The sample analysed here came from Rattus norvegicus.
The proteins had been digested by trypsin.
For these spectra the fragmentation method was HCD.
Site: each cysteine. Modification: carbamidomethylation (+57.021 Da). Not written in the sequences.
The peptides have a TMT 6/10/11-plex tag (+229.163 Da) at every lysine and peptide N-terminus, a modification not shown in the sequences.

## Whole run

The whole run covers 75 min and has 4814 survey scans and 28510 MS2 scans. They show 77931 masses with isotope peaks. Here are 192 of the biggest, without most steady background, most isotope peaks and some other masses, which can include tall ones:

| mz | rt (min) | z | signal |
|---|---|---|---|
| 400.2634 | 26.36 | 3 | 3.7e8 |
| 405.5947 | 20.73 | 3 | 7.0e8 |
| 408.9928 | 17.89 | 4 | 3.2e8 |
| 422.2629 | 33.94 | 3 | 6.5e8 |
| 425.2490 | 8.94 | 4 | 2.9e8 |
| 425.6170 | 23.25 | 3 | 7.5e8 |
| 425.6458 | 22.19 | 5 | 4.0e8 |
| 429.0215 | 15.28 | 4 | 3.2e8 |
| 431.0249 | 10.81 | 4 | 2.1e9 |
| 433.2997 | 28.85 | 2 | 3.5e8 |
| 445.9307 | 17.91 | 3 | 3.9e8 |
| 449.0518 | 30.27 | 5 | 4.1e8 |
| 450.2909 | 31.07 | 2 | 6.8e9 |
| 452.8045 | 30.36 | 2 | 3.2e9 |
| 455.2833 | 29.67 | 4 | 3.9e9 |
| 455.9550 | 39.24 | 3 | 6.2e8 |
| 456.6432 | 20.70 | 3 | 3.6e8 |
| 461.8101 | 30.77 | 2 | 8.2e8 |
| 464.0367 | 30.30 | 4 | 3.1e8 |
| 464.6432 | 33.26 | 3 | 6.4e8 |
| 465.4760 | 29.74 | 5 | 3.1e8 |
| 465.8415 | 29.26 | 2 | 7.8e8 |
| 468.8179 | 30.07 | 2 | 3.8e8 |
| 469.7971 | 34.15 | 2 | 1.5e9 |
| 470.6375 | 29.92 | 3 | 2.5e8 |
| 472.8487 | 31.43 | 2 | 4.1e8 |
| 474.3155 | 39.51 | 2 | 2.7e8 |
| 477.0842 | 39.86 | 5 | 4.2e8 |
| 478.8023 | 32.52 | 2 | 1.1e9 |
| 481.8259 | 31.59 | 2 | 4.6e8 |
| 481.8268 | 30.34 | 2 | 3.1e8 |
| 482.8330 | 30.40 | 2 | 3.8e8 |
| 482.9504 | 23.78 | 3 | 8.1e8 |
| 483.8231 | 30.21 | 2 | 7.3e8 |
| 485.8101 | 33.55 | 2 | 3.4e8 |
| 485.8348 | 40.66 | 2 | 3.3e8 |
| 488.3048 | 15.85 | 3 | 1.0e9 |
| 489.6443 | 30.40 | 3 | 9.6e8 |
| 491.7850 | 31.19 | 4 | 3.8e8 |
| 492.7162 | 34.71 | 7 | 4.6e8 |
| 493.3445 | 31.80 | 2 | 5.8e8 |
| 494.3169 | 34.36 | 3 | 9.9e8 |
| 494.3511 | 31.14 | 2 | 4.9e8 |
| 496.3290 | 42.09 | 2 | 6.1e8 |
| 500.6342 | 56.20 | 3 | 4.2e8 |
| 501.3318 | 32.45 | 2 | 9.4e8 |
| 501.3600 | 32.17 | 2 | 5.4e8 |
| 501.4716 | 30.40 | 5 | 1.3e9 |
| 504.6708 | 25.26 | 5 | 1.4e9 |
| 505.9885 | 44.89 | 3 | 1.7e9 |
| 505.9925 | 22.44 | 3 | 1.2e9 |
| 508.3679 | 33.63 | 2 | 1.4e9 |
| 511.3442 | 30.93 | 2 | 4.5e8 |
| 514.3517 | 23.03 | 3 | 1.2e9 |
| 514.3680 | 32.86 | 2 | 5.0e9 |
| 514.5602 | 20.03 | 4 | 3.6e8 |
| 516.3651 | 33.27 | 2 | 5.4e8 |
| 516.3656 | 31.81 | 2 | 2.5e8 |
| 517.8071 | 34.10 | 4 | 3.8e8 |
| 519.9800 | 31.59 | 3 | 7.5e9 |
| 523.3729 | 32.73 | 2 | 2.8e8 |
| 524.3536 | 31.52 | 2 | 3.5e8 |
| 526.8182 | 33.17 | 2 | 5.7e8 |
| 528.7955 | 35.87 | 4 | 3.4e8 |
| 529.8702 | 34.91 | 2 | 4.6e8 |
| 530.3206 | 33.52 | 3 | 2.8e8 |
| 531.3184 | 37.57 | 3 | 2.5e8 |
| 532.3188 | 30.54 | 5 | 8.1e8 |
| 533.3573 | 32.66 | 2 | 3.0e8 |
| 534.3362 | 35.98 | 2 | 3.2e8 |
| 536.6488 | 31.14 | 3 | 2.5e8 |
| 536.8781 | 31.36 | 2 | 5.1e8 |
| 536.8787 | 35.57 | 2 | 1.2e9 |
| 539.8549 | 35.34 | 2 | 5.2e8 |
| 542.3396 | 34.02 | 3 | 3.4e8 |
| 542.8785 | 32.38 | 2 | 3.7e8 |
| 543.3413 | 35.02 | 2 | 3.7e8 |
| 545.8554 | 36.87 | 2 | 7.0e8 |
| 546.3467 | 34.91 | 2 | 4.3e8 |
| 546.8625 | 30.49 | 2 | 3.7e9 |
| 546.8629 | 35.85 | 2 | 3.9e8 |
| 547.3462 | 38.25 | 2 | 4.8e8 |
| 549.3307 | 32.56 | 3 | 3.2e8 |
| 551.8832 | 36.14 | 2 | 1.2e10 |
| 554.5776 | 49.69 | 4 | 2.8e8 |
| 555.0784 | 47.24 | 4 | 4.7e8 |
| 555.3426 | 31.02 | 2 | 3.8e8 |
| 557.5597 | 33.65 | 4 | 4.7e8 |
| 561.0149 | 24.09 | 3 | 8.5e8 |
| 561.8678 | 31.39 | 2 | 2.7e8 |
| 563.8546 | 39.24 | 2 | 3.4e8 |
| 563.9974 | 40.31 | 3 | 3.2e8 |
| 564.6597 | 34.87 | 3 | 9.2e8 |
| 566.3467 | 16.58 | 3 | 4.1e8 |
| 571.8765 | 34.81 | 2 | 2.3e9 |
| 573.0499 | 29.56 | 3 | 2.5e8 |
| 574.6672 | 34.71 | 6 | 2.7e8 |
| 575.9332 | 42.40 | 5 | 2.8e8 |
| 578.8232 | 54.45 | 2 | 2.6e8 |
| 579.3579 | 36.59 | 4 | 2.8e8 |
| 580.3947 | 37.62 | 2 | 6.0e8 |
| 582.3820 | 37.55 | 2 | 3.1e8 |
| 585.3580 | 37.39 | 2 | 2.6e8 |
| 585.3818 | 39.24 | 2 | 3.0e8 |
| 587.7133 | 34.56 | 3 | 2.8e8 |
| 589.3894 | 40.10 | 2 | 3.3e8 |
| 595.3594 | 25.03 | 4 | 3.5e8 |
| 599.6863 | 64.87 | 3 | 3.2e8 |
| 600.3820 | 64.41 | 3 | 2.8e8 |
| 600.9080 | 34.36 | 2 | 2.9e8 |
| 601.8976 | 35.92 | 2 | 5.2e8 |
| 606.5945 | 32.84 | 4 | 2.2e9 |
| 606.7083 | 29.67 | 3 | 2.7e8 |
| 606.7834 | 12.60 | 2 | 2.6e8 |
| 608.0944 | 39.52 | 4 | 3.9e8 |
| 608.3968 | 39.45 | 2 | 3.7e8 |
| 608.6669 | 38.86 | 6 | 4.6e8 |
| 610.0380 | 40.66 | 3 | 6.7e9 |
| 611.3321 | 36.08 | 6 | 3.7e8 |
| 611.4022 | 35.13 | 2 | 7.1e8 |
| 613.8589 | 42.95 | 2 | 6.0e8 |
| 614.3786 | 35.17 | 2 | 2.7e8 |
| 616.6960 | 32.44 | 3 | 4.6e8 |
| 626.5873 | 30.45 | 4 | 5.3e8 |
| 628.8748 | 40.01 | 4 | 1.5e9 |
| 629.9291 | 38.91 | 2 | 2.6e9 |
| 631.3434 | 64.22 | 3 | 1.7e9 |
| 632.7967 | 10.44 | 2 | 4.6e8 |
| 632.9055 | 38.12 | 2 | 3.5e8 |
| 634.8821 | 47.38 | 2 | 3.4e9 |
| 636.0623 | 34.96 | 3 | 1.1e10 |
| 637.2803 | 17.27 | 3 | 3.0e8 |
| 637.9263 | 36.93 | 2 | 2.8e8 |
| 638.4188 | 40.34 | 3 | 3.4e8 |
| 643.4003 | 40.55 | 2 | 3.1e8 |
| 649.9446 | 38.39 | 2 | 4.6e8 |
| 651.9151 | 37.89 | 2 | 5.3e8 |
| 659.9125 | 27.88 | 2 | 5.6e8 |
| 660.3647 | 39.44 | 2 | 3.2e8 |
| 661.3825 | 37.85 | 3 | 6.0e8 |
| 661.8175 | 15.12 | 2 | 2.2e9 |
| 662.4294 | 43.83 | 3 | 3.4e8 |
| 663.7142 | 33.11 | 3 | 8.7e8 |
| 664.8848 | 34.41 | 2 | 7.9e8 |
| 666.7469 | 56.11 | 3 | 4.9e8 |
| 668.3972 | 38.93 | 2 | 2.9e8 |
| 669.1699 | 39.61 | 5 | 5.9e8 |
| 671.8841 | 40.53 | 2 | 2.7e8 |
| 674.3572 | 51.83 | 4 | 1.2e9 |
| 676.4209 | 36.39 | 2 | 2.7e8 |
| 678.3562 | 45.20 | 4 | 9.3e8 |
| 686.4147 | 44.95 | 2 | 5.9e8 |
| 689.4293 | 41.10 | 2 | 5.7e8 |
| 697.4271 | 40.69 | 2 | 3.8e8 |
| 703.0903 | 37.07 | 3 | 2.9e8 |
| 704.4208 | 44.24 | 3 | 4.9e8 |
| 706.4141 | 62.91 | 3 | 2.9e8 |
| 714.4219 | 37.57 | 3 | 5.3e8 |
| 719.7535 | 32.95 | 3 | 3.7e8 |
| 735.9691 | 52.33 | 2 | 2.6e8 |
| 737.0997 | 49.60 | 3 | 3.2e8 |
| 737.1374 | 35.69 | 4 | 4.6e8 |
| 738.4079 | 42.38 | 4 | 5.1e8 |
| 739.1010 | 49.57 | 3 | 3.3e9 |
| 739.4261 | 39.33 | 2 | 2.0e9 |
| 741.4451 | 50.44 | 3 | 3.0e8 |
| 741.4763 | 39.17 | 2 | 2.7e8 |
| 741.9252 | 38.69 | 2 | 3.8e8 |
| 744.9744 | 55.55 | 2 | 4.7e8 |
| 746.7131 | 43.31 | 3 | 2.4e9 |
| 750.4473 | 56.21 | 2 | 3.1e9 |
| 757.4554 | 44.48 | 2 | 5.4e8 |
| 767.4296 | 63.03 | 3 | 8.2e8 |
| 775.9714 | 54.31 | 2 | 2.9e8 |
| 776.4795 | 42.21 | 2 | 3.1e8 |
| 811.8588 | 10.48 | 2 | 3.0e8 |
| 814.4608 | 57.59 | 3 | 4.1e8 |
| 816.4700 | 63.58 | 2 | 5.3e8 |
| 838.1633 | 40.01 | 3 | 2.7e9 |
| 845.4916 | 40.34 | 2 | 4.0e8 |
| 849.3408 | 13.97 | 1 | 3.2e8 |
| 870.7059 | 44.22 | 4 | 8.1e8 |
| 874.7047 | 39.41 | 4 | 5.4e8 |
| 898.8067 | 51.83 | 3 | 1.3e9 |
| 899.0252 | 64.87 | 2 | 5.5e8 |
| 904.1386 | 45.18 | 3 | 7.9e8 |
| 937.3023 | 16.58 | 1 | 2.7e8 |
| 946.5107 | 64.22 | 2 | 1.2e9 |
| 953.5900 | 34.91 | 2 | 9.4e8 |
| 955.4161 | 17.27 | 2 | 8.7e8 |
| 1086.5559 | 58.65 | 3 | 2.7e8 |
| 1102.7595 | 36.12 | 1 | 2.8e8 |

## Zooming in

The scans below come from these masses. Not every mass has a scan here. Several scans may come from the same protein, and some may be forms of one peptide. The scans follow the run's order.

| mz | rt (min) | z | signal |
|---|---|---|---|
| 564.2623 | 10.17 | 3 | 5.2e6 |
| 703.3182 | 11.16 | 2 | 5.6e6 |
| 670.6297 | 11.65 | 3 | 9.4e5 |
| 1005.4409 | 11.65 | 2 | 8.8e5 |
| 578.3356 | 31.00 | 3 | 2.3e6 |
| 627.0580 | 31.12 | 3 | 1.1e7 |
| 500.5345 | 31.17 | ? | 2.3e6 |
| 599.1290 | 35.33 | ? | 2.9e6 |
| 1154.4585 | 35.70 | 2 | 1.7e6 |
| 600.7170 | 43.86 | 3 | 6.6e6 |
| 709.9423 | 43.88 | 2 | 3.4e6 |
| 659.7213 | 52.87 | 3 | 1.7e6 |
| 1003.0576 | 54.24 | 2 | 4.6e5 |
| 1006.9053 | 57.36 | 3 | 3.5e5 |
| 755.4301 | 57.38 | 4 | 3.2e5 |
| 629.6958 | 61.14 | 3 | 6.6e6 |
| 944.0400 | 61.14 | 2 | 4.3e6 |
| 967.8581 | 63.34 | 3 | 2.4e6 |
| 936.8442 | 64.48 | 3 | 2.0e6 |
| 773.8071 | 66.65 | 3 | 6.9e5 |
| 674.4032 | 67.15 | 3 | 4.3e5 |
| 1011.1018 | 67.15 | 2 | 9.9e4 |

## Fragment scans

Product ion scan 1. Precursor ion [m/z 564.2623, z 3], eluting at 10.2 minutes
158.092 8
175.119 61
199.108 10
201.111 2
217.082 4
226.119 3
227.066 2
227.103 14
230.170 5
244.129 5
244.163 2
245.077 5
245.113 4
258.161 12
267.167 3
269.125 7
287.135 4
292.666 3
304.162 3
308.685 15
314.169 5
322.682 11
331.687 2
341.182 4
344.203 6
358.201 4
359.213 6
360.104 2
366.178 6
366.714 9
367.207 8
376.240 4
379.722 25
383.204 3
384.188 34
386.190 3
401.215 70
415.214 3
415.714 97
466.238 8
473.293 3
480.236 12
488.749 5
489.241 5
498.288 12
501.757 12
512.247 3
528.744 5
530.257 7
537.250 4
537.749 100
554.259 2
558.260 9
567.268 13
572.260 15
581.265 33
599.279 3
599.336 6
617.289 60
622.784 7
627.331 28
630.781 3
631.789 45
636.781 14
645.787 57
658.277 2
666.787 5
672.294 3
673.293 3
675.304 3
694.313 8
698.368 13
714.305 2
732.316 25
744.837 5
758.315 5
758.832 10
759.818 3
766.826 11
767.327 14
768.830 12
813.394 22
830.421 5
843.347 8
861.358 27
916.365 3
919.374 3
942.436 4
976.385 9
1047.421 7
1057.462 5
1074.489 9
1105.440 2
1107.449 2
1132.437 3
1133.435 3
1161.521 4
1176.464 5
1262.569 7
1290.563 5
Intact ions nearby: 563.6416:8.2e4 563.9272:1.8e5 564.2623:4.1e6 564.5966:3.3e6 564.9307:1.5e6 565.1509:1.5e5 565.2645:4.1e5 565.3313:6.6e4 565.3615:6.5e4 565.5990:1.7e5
Ion assignments:
y1-NH3	158.092
y1	175.119
int EP-CO	199.108
y3^2	201.111
int SE	217.082
int DE-H2O	227.066
int EP	227.103
tag ion	230.170
int DE	245.077
b2^2	258.161
y2-NH3	287.135
y2	304.162
b3-NH3^2	314.169
b3^2	322.682
b4^2	358.201
b1	359.213
int DED	360.104
y3-H2O	383.204
y3-NH3	384.188
y3	401.215
b5^2	415.714
b6^2	480.236
b2-NH3	498.288
y4-H2O	512.247
b7-H2O^2	528.744
y4	530.257
b7^2	537.749
p-H2O^3	558.260
b8-H2O^2	572.260
b8^2	581.265
y5-H2O	599.279
y5	617.289
b3-NH3	627.331
b9-H2O^2	636.781
b9^2	645.787
y11-NH3^2	658.277
y11^2	666.787
b10^2	694.313
b4-NH3	698.368
y6-H2O	714.305
y6	732.316
b11^2	758.832
b5-NH3	813.394
b5	830.421
y7-H2O	843.347
y7	861.358
b6-NH3	942.436
y8	976.385
y9	1047.421
b7-NH3	1057.462
b7	1074.489
b8	1161.521
y10	1176.464
a9	1262.569
b9	1290.563
ID: EREADEDSEPER
Confidence: 99%
Lower-ranked matches: none in contention
Source protein: Ubiquitin carboxyl-terminal hydrolase 39 (Usp39, A0A9K3Y7X0)

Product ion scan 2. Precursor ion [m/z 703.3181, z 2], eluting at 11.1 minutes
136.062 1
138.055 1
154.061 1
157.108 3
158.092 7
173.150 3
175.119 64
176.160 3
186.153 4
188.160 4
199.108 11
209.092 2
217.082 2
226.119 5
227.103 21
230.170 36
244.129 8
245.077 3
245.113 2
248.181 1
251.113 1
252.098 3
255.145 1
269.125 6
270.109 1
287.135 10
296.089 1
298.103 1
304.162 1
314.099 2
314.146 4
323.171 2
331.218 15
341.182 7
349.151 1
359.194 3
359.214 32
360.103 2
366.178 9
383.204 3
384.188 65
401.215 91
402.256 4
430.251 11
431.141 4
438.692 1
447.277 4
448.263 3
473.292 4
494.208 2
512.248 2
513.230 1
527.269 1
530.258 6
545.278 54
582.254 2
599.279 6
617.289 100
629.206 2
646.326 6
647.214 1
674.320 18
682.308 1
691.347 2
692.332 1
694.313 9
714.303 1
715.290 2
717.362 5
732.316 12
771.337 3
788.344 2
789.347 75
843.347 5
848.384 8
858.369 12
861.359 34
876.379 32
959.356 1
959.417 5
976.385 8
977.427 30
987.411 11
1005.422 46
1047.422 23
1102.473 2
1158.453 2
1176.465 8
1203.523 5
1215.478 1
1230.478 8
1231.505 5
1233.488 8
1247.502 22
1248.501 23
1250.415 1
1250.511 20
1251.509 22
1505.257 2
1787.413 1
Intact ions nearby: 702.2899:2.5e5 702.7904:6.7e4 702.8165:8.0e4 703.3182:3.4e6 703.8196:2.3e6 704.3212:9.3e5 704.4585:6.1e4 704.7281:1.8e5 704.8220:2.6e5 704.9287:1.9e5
Against scan 1, this peptide measures about 285.14 Da lighter. The peaks in common include that scan's y2, y3, y4, y5, y6, y7, y8 and y9. Moved by the same mass: scan 1's b5 to 545.278 (b3 here), b7 to 789.347 (b5 here), b8 to 876.379 (b6 here), b9 to 1005.422 (b7 here).
Ion assignments:
y1-H2O	157.108
y1-NH3	158.092
y1	175.119
int EP-CO	199.108
int EP-H2O	209.092
int SE	217.082
int EP	227.103
tag ion	230.170
int DE	245.077
y2-NH3	287.135
y2	304.162
a1	331.218
b1	359.214
int DED	360.103
y3-H2O	383.204
y3-NH3	384.188
y3	401.215
a2	402.256
b2	430.251
int ADED	431.141
y4-H2O	512.248
y4-NH3	513.230
b3-H2O	527.269
y4	530.258
b3	545.278
y5-H2O	599.279
y5	617.289
a4	646.326
b4	674.320
p-H2O^2	694.313
y6-H2O	714.303
y6-NH3	715.290
y6	732.316
b5-H2O	771.337
b5	789.347
y7-H2O	843.347
a6	848.384
b6-H2O	858.369
y7	861.359
b6	876.379
y8-NH3	959.356
y8	976.385
a7	977.427
b7-H2O	987.411
b7	1005.422
y9	1047.422
b8	1102.473
ID: EADEDSEPER
Confidence: 99%
Lower-ranked matches: none in contention
Source protein: Ubiquitin carboxyl-terminal hydrolase 39 (Usp39, A0A9K3Y7X0)

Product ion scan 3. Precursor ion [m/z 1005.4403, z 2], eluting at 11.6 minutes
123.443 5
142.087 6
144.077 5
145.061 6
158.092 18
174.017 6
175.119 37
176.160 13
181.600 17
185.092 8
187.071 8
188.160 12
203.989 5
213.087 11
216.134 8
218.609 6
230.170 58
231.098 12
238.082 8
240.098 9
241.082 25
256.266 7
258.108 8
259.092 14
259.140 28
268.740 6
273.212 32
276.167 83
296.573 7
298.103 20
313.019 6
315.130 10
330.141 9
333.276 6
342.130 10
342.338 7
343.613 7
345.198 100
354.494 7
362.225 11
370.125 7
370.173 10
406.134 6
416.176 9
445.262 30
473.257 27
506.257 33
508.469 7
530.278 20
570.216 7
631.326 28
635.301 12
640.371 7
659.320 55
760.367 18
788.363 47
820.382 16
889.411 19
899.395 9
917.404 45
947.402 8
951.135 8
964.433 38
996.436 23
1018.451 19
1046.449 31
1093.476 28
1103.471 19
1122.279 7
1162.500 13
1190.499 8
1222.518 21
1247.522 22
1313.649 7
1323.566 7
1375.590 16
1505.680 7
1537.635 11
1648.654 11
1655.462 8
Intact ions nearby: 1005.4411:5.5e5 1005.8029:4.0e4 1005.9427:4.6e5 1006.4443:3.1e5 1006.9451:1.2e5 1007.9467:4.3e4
Ion assignments:
int GS	145.061
y1-NH3	158.092
y1	175.119
int GE	187.071
int ET-H2O	213.087
tag ion	230.170
int ET	231.098
int QE-H2O	240.098
int EE-H2O	241.082
int QE	258.108
int EE	259.092
y2-NH3	259.140
y2	276.167
int QGE	315.130
int GSGQ	330.141
b1	345.198
int GQET	416.176
a2	445.262
b2	473.257
y4	506.257
b3	530.278
a4	631.326
y5	635.301
b4	659.320
a5	760.367
b5	788.363
y7	820.382
a6	889.411
b6-H2O	899.395
b6	917.404
y9-NH3	947.402
y9	964.433
p-H2O^2	996.436
a7	1018.451
b7	1046.449
y10	1093.476
b8	1103.471
a9	1162.500
b9	1190.499
y11	1222.518
b10	1247.522
b11	1375.590
y14	1537.635
y15-NH3	1648.654
ID: DQGEEEEGSGQETETR
Confidence: 99%
Lower-ranked matches: none in contention
Source protein: ATP-binding cassette sub-family A member 7 (Abca7, Q7TNJ2)

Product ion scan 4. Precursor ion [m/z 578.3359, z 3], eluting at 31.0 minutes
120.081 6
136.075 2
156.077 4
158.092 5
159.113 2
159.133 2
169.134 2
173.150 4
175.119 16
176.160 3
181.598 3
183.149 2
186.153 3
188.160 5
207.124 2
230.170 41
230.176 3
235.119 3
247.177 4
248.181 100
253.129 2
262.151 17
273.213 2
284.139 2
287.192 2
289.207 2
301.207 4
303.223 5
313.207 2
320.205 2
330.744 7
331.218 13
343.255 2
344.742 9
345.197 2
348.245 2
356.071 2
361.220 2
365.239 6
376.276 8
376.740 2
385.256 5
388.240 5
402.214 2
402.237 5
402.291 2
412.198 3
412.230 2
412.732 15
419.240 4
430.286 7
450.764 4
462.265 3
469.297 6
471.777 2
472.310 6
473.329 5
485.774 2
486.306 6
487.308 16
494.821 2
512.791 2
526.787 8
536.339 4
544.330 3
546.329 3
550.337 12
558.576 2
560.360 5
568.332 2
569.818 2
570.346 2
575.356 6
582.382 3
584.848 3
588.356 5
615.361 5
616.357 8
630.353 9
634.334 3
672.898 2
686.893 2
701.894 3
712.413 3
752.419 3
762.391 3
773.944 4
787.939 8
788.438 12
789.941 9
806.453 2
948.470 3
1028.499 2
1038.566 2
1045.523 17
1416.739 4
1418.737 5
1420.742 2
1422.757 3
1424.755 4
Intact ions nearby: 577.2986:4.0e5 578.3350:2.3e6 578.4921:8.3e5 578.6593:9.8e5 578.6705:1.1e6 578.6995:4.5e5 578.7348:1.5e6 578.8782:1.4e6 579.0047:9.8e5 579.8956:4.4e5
Ion assignments:
y1-NH3	158.092
y1	175.119
tag ion	230.170
a1	303.223
b1	331.218
b2^2	344.742
y3	361.220
b4^2	486.306
b5^2	550.337
b6^2	630.353
y5	634.334
b7^2	686.893
y9^2	701.894
y6	762.391
y7	948.470
y8-NH3	1028.499
y8	1045.523
ID: TKPWQCLSVR
Confidence: 98%
Lower-ranked matches: none in contention
Source protein: WD repeat domain 4 (Wdr4, D4A0Q3)

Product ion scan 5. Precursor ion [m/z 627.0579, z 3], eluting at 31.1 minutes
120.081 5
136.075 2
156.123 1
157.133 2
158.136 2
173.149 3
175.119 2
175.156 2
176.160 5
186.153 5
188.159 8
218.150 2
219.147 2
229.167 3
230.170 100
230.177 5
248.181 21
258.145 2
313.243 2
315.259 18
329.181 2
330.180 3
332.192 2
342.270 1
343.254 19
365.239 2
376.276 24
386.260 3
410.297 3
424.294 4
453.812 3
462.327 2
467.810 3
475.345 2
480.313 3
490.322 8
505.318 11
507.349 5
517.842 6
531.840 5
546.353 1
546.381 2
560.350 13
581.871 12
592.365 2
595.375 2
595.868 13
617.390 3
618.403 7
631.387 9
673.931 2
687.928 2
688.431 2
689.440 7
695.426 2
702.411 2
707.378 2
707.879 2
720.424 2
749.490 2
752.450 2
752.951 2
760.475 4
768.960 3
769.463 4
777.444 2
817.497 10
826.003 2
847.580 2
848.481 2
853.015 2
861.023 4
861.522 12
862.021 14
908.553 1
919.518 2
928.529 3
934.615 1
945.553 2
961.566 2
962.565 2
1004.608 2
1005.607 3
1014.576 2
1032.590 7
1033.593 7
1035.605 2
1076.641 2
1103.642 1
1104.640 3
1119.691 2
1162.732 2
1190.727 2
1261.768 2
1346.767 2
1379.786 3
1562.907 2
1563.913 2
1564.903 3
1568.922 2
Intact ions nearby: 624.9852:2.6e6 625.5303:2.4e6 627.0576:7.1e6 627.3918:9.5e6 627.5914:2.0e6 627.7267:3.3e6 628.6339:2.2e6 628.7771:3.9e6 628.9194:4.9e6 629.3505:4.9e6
Ion assignments:
imm F	120.081
tag ion	230.170
a1	315.259
b1	343.254
y1	376.276
b3^2	424.294
a2	462.327
b4^2	467.810
b2	490.322
y2	505.318
b5^2	531.840
b6^2	560.350
int FKS	592.365
b7^2	595.868
y3	618.403
b8^2	631.387
b9^2	687.928
b9^2 M+1	688.431
y4	689.440
y9^2	695.426
int FKSQ	720.424
b10^2	752.450
b10^2 M+1	752.951
y5	760.475
y10^2	768.960
y10^2 M+1	769.463
y6	817.497
b3	847.580
y7-NH3	928.529
b4	934.615
y7	945.553
y8-H2O	1014.576
y8	1032.590
y8 M+1	1033.593
b6	1119.691
a7	1162.732
b7	1190.727
b8	1261.768
ID: IFKSQGAALEK
Confidence: 99%
Lower-ranked matches: none in contention
Source protein: Malate dehydrogenase, cytoplasmic (Mdh1, O88989)

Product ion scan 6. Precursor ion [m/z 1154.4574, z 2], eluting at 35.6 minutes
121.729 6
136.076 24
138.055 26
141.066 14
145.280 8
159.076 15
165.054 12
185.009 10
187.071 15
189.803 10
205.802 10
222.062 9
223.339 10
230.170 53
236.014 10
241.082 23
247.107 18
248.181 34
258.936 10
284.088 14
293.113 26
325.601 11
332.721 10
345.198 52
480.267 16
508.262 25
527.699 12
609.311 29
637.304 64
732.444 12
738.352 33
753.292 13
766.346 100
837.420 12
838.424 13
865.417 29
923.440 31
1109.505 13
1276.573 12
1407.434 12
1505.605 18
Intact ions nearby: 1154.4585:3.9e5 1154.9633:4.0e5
Ion assignments:
imm Y	136.076
int SA-H2O	141.066
int SA	159.076
int AD	187.071
tag ion	230.170
y2-H2O	293.113
b1	345.198
a2	480.267
b2	508.262
a3	609.311
b3	637.304
a4	738.352
b4	766.346
a5	837.420
a5 M+1	838.424
b5	865.417
ID: DYEEVGADSAEGDDEGEEY
Confidence: 70%
Lower-ranked matches: none in contention
Source protein: Tubulin alpha-1C chain (Tuba1c, Q6AYZ1), if the peptide is right

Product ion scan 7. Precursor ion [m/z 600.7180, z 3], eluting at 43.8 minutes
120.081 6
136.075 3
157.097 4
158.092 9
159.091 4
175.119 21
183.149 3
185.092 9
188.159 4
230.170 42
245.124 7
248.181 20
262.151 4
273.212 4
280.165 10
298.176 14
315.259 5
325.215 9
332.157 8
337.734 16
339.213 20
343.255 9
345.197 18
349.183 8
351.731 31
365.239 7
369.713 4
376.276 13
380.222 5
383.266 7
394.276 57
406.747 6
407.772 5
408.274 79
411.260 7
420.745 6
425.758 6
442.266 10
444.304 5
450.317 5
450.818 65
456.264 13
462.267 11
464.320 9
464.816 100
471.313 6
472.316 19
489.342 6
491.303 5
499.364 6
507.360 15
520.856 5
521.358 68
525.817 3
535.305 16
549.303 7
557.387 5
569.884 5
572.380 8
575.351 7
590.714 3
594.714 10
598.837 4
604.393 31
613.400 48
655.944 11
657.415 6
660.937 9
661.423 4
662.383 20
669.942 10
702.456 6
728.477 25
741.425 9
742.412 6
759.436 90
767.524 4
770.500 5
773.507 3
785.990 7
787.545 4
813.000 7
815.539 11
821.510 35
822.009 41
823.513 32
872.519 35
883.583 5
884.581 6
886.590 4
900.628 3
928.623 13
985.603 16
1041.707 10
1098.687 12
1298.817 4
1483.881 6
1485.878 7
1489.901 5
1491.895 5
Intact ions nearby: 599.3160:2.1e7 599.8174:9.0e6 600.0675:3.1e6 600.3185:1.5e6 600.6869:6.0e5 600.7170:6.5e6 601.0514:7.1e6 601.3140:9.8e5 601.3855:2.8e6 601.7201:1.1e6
Ion assignments:
int PS-CO	157.097
y1-NH3	158.092
y1	175.119
int PS	185.092
tag ion	230.170
y2-NH3	245.124
y2	262.151
int LPS-H2O	280.165
int LPS	298.176
y3-NH3	332.157
b1	345.197
y3	349.183
b2^2	351.731
y7^2	380.222
b3^2	408.274
int ILPS	411.260
y4	462.267
b4^2	464.816
b5^2	521.358
b6^2	569.884
y5	575.351
p-H2O^3	594.714
b7-H2O^2	604.393
b7^2	613.400
b8-H2O^2	660.937
b8-NH3^2	661.423
y6	662.383
b8^2	669.942
b2	702.456
y11^2	728.477
y7-H2O	741.425
y7-NH3	742.412
y7	759.436
a3	787.545
b3	815.539
y8	872.519
a4	900.628
b4	928.623
y9	985.603
b5	1041.707
y10	1098.687
ID: DKLILPSIISSR
Confidence: 99%
Lower-ranked matches: none in contention
Source protein: Methanethiol oxidase (Selenbp1, Q8VIF7)

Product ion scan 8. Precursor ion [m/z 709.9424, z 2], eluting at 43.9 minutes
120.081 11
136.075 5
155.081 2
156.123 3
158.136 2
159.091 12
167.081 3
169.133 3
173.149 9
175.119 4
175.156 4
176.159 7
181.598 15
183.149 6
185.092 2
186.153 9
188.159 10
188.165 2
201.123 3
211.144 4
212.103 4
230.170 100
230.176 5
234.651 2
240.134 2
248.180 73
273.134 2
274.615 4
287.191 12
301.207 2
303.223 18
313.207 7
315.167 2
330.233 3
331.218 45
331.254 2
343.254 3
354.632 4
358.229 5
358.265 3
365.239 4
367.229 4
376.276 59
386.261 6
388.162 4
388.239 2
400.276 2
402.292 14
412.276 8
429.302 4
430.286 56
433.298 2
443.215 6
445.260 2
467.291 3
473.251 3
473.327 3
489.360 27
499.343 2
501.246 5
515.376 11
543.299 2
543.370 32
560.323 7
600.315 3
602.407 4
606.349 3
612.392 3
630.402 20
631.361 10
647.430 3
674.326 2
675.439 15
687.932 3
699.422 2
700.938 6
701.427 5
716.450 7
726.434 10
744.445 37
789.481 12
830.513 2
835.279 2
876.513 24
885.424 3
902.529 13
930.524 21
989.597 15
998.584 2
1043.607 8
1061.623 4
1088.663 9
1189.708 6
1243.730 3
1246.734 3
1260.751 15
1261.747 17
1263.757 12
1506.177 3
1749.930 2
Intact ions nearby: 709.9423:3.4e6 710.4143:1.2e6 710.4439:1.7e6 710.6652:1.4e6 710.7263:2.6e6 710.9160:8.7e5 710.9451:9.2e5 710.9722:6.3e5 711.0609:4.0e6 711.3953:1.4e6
Ion assignments:
imm W	159.091
int IS	201.123
tag ion	230.170
a1	303.223
int ISN	315.167
b1	331.218
y1-H2O	358.265
y1	376.276
int SNW	388.162
a2	402.292
b2-H2O	412.276
b2	430.286
y2	489.360
int ISNW	501.246
a3	515.376
b3	543.370
a4	602.407
b4-H2O	612.392
b4	630.402
y3	675.439
p-H2O^2	700.938
p-NH3^2	701.427
a5	716.450
b5-H2O	726.434
b5	744.445
y4	789.481
y5	876.513
a6	902.529
b6	930.524
y6	989.597
b7	1043.607
y7	1088.663
ID: TVISNWIK
Confidence: 99%
Lower-ranked matches: none in contention
Source protein: Crooked neck-like protein 1 (Crnkl1, P63155)

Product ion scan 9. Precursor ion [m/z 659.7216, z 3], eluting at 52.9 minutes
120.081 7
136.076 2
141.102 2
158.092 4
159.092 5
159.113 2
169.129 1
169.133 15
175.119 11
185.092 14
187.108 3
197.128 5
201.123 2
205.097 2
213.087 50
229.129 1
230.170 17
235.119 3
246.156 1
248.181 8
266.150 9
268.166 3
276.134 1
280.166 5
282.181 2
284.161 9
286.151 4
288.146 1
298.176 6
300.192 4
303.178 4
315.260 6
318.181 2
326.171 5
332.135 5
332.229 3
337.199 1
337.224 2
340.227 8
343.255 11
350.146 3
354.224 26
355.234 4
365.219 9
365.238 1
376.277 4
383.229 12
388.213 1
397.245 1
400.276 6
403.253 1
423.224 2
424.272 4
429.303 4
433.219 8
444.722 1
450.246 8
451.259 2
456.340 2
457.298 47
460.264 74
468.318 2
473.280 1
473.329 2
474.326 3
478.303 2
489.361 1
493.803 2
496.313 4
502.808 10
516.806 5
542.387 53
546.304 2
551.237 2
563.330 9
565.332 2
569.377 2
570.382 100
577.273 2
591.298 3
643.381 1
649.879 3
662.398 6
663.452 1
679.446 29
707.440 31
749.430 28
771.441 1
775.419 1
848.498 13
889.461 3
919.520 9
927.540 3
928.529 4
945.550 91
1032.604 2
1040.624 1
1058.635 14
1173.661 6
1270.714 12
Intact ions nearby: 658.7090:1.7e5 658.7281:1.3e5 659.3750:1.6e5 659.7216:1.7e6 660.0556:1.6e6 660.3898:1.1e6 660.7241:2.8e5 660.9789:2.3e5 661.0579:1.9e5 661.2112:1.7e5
Ion assignments:
imm F	120.081
y1-NH3	158.092
int VS-CO	159.113
int PV-CO	169.133
y1	175.119
int PD-CO	185.092
int VS	187.108
int PV	197.128
int FG	205.097
int PD	213.087
y2-NH3	229.129
tag ion	230.170
int HP	235.119
y2	246.156
int PVS-H2O	266.150
int FGA	276.134
int SVI-H2O	282.181
int PVS	284.161
y3-NH3	286.151
int SVI	300.192
y3	303.178
a1	315.260
int IFG	318.181
int PDI	326.171
b1	343.255
int HPD	350.146
b5^2	354.224
int PVSV	383.229
int IPVS	397.245
b2	400.276
int PDIP	423.224
a3	429.303
y4-NH3	433.219
y4	450.246
b7-H2O^2	451.259
b3	457.298
b7^2	460.264
y9^2	473.280
int PVSVI	496.313
b8^2	516.806
a4	542.387
y5-NH3	546.304
y5	563.330
b9^2	565.332
b4	570.382
int PVSVIF	643.381
y6	662.398
a5	679.446
b5	707.440
y7	749.430
y8	848.498
b7	919.520
y9-H2O	927.540
y9-NH3	928.529
y9	945.550
b8	1032.604
y10-H2O	1040.624
y10	1058.635
y11	1173.661
y12	1270.714
ID: IGGLHPDIPVSVIFGAR
Confidence: 99%
Lower-ranked matches: none in contention
Source protein: 1-acylglycerol-3-phosphate O-acyltransferase ABHD5 (Abhd5, Q6QA69)

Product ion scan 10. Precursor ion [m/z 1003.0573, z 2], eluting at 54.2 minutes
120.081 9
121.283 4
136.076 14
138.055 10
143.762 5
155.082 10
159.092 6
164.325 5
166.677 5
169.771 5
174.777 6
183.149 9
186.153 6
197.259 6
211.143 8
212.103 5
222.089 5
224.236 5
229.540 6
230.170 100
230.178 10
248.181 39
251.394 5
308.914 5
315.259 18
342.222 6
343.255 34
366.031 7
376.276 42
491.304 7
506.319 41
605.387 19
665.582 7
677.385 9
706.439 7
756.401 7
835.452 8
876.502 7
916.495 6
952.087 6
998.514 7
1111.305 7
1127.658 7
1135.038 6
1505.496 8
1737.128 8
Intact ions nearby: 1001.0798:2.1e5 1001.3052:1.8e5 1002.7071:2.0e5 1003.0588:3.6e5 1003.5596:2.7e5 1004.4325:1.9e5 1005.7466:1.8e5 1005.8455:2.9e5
Ion assignments:
imm Y	136.076
imm W	159.092
tag ion	230.170
a1	315.259
b1	343.255
y1	376.276
y2	491.304
b2	506.319
b3	605.387
y3	677.385
b4	706.439
y5	835.452
b6-H2O	876.502
y6	998.514
ID: LYVTTSLYSAWDK
Confidence: 99%
Lower-ranked matches: none in contention
Source protein: Methanethiol oxidase (Selenbp1, Q8VIF7)

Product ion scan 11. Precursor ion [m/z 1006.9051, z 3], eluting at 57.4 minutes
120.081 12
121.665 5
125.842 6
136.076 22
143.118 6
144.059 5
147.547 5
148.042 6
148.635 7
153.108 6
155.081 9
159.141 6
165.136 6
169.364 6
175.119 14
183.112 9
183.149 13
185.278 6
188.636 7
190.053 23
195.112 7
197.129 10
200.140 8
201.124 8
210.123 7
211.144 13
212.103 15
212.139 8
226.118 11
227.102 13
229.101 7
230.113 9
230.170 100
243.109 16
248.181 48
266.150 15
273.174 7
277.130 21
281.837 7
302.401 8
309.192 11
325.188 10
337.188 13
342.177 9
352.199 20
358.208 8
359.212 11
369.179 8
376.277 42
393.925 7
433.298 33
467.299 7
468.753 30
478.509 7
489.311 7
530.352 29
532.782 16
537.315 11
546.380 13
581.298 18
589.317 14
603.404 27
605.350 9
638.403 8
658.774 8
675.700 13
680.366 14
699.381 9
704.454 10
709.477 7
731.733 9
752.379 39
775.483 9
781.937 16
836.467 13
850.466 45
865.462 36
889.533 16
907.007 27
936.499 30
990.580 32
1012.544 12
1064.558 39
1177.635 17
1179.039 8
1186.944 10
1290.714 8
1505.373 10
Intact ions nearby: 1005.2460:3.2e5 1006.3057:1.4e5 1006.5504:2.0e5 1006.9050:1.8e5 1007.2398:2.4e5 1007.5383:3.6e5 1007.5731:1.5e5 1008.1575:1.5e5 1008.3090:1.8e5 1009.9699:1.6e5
Ion assignments:
imm Y	136.076
int GAT-H2O	212.103
int GAT	230.113
tag ion	230.170
int NQV	342.177
y1	376.277
y2	433.298
y3	546.380
b4	589.317
y4	603.404
y5	704.454
b5	752.379
y6	775.483
b6	865.462
y8	889.533
b7	936.499
y9	990.580
b9	1064.558
b10	1177.635
b11	1290.714
ID: SGQSYLAAGLLQNQVAVVTGGATGIGK
Confidence: 99%
Lower-ranked matches: none in contention
Source protein: Peroxisomal trans-2-enoyl-CoA reductase (Pecr, Q9WVK3)

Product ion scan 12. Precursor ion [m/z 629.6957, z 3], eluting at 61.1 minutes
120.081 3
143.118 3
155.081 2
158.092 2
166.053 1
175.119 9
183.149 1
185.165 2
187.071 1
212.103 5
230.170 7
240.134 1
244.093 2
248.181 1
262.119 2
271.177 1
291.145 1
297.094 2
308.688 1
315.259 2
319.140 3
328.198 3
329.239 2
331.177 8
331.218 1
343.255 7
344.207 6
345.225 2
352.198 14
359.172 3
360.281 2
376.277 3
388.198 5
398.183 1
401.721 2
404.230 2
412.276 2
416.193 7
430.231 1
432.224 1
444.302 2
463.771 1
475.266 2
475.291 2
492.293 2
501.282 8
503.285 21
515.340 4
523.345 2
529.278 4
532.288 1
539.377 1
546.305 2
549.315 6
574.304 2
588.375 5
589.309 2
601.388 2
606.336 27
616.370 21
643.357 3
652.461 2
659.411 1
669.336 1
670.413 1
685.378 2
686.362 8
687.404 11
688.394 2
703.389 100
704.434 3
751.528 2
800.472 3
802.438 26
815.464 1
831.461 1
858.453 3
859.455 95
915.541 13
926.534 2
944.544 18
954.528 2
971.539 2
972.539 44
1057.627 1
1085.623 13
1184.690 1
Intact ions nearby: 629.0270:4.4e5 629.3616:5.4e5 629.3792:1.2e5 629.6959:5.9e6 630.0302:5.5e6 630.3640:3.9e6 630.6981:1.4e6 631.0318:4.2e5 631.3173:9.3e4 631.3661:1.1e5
Ion assignments:
imm F	120.081
int PG	155.081
y1-NH3	158.092
y1	175.119
int AD	187.071
int PGG	212.103
tag ion	230.170
int ADG	244.093
int GGF	262.119
y2-NH3	271.177
a1	315.259
int GGFG	319.140
y3-NH3	328.198
b1	343.255
y3	345.225
y7^2	352.198
int PGGF	359.172
int PGGFG	416.193
y4-NH3	475.266
a2	475.291
y4	492.293
b2	503.285
int PGGFGI	529.278
y5-NH3	532.288
y5	549.315
a3	588.375
y6-NH3	589.309
y6	606.336
b3	616.370
a4	659.411
y7-NH3	686.362
b4	687.404
y7	703.389
b5	802.438
a6	831.461
b6	859.455
y9	915.541
a7	944.544
b7-H2O	954.528
b7	972.539
a8	1057.627
b8	1085.623
b9	1184.690
ID: LCLADGILVPGGFGIR
Confidence: 99%
Lower-ranked matches: none in contention
Source protein: CTP synthase 2 (Ctps2, Q5U2N0)

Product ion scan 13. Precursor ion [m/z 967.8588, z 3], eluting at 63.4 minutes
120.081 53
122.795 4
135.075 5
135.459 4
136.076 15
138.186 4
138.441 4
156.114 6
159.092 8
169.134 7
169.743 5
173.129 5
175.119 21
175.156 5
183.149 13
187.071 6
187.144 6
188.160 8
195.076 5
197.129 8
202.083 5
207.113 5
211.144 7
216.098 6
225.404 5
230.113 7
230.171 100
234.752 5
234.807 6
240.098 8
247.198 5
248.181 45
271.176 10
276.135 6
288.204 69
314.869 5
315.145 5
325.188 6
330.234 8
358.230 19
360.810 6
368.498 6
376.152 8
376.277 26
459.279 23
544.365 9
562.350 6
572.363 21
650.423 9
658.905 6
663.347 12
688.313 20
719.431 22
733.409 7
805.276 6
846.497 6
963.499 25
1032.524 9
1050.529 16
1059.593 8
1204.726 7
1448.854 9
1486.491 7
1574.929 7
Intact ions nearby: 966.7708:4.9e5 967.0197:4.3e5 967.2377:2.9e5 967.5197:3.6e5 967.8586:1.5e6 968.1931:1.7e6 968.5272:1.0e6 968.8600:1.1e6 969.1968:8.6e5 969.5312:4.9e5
Ion assignments:
imm F	120.081
imm Y	136.076
y1	175.119
tag ion	230.171
y2-NH3	271.176
int FQ	276.135
y2	288.204
a1	330.234
b1	358.230
int PYD	376.152
b2	459.279
a3	544.365
b3	572.363
y5	663.347
b4	719.431
int KPYD	733.409
b6	963.499
b7-H2O	1032.524
b7	1050.529
y8	1204.726
y10	1448.854
ID: QTLFEDSFQQIMALKPYDLR
Confidence: 99%
Lower-ranked matches: none in contention
Source protein: NEDD4-like E3 ubiquitin-protein ligase WWP1 (Wwp1, F7FIK1)

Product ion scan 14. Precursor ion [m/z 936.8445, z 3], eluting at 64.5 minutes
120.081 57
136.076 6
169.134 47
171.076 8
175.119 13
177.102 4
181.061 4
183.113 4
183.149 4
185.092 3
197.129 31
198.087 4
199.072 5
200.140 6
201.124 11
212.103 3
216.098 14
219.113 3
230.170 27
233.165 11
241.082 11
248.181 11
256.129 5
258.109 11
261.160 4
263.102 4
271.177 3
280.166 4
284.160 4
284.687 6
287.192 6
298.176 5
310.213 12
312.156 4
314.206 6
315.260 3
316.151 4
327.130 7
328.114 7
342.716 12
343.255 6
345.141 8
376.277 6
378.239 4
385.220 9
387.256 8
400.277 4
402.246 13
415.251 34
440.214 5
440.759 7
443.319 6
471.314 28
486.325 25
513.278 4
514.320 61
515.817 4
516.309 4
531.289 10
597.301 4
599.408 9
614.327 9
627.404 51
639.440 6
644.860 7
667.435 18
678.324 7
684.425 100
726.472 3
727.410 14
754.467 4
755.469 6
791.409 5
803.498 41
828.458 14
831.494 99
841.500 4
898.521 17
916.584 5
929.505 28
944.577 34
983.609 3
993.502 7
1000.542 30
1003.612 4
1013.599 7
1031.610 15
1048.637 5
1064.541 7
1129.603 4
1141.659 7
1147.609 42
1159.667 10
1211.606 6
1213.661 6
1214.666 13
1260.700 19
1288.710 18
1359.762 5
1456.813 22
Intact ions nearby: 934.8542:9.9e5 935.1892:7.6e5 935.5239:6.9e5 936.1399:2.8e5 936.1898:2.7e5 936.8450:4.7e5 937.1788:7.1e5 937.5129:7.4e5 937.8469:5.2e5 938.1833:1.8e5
Ion assignments:
imm F	120.081
int PV-CO	169.134
y1	175.119
int IS-H2O	183.113
int PV	197.129
int SQ-H2O	198.087
int IS	201.124
int SQ	216.098
int FA	219.113
tag ion	230.170
int FI-CO	233.165
int QE	258.109
int FI	261.160
y2-NH3	271.177
b1	287.192
int PVL	310.213
int SQE-H2O	327.130
int SQE	345.141
y3-NH3	385.220
a2	387.256
y3	402.246
b2	415.251
a3	486.325
y4-H2O	513.278
b3	514.320
y4	531.289
y10-H2O^2	597.301
a4	599.408
y5-CH4SO	614.327
b4	627.404
y5	678.324
b5	684.425
y6-CH4SO	727.410
y6	791.409
a6	803.498
y7-CH4SO	828.458
b6	831.494
a7	916.584
y8-CH4SO	929.505
b7	944.577
y8	993.502
y9-CH4SO	1000.542
a8	1003.612
b8-H2O	1013.599
b8	1031.610
y9	1064.541
b9-H2O	1141.659
y10-CH4SO	1147.609
b9	1159.667
y10	1211.606
y11-CH4SO	1260.700
b10	1288.710
y12-CH4SO	1359.762
y13-CH4SO	1456.813
ID: GQVIGFISQEPVLFATTIM(ox)ENIR
Confidence: 99%
Lower-ranked matches: none in contention
Source protein: Mitochondrial potassium channel ATP-binding subunit (Abcb8, Q5RKI8)

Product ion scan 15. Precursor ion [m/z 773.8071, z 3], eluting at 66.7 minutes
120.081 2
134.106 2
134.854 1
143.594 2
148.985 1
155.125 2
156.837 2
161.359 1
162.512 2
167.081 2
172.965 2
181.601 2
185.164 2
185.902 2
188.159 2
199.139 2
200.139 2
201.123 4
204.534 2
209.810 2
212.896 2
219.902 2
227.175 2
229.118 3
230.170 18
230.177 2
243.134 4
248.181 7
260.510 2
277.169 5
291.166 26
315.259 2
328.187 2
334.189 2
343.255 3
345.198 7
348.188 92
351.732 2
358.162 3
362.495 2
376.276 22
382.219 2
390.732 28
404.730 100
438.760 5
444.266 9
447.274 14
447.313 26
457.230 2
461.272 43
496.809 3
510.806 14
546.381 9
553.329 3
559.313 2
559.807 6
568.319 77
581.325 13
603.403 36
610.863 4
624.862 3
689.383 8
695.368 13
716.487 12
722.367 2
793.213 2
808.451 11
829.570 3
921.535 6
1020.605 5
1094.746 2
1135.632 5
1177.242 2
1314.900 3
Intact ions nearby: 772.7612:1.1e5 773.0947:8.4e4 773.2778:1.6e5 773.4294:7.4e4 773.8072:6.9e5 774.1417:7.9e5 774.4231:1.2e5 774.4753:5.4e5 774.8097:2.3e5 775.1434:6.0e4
Ion assignments:
int DL-CO	201.123
int LL	227.175
int DL	229.118
tag ion	230.170
int LE	243.134
b3^2	291.166
int LVD	328.187
b1	345.198
b4^2	348.188
int DLE	358.162
y1	376.276
b5^2	404.730
b2	444.266
y2	447.313
int VDLE	457.230
b6^2	461.272
b7^2	510.806
y3	546.381
a3	553.329
b8-H2O^2	559.313
b8-NH3^2	559.807
b8^2	568.319
b3	581.325
y4	603.403
b9^2	624.862
b10^2	689.383
b4	695.368
y5	716.487
b5	808.451
y6	829.570
b6	921.535
b7	1020.605
b8	1135.632
ID: DVHNLLVDLELLLGVAK
Confidence: 99%
Lower-ranked matches: none in contention
Source protein: Alpha-mannosidase 2C1 (Man2c1, P21139)

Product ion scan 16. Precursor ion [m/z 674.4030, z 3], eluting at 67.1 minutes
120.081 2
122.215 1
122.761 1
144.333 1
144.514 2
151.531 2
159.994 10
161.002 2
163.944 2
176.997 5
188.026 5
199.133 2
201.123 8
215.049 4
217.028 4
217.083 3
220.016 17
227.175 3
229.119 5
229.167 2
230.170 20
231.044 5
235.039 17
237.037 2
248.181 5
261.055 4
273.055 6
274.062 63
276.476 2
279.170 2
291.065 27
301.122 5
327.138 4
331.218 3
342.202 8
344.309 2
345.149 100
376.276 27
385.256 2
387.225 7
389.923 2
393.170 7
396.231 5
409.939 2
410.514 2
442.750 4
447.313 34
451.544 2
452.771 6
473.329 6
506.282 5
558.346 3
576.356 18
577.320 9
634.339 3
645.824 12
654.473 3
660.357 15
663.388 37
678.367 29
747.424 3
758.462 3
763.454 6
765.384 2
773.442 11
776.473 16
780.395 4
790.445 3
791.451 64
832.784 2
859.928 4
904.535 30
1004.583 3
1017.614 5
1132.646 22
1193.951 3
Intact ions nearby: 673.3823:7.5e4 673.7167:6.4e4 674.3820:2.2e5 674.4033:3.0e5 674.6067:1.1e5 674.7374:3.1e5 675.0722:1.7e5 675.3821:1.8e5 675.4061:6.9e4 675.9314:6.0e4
Ion assignments:
imm F	120.081
int LS	201.123
int SE	217.083
int LI	227.175
int ID	229.119
tag ion	230.170
a1	331.218
int IID	342.202
y1	376.276
y2	447.313
b2	506.282
y3-H2O	558.346
y3	576.356
b3	577.320
b4-H2O	660.357
y4	663.388
b4	678.367
y12^2	758.462
a5	763.454
b5-H2O	773.442
y5	776.473
b5	791.451
b6	904.535
y7	1004.583
b7	1017.614
b8	1132.646
ID: EFATLIIDILSEAK
Confidence: 99%
Lower-ranked matches: none in contention
Source protein: ARF GTPase-activating protein GIT1 (Git1, Q9Z272)

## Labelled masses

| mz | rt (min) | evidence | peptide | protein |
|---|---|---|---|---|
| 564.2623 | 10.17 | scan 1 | EREADEDSEPER | Usp39 |
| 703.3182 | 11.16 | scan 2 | EADEDSEPER | Usp39 |
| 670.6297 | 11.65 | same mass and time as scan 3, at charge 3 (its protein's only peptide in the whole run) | DQGEEEEGSGQETETR | Abca7 (rests on one peptide) |
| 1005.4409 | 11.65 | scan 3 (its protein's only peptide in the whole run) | DQGEEEEGSGQETETR | Abca7 (rests on one peptide) |
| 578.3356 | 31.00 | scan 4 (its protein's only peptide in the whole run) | TKPWQCLSVR | Wdr4 (rests on one peptide) |
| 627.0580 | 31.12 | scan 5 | IFKSQGAALEK | Mdh1 |
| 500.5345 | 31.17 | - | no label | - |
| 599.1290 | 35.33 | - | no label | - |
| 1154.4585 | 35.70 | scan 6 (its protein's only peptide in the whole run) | DYEEVGADSAEGDDEGEEY (uncertain) | Tuba1c, if the peptide is right (rests on one peptide) |
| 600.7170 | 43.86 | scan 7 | DKLILPSIISSR | Selenbp1 |
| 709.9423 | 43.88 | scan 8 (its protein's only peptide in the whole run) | TVISNWIK | Crnkl1 (rests on one peptide) |
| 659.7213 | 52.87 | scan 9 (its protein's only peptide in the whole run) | IGGLHPDIPVSVIFGAR | Abhd5 (rests on one peptide) |
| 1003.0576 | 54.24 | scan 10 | LYVTTSLYSAWDK | Selenbp1 |
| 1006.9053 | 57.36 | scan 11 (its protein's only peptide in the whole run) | SGQSYLAAGLLQNQVAVVTGGATGIGK | Pecr (rests on one peptide) |
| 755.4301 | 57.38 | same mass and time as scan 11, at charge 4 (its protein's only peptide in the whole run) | SGQSYLAAGLLQNQVAVVTGGATGIGK | Pecr (rests on one peptide) |
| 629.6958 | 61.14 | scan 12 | LCLADGILVPGGFGIR | Ctps2 |
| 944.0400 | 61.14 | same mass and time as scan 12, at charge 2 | LCLADGILVPGGFGIR | Ctps2 |
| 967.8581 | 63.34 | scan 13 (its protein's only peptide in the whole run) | QTLFEDSFQQIMALKPYDLR | Wwp1 (rests on one peptide) |
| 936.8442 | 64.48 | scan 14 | GQVIGFISQEPVLFATTIM(ox)ENIR | Abcb8 |
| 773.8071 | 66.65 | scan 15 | DVHNLLVDLELLLGVAK | Man2c1 |
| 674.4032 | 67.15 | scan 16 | EFATLIIDILSEAK | Git1 |
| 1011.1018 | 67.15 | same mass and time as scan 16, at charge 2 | EFATLIIDILSEAK | Git1 |

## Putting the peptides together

- Scans 1 and 2: 2 peptides of Ubiquitin carboxyl-terminal hydrolase 39 (Usp39, A0A9K3Y7X0). These scans cover residues 74-85 of its 564 residues.
- Scans 7 and 10: 2 peptides of Methanethiol oxidase (Selenbp1, Q8VIF7). These scans cover residues 92-103 and 399-411 of its 472 residues.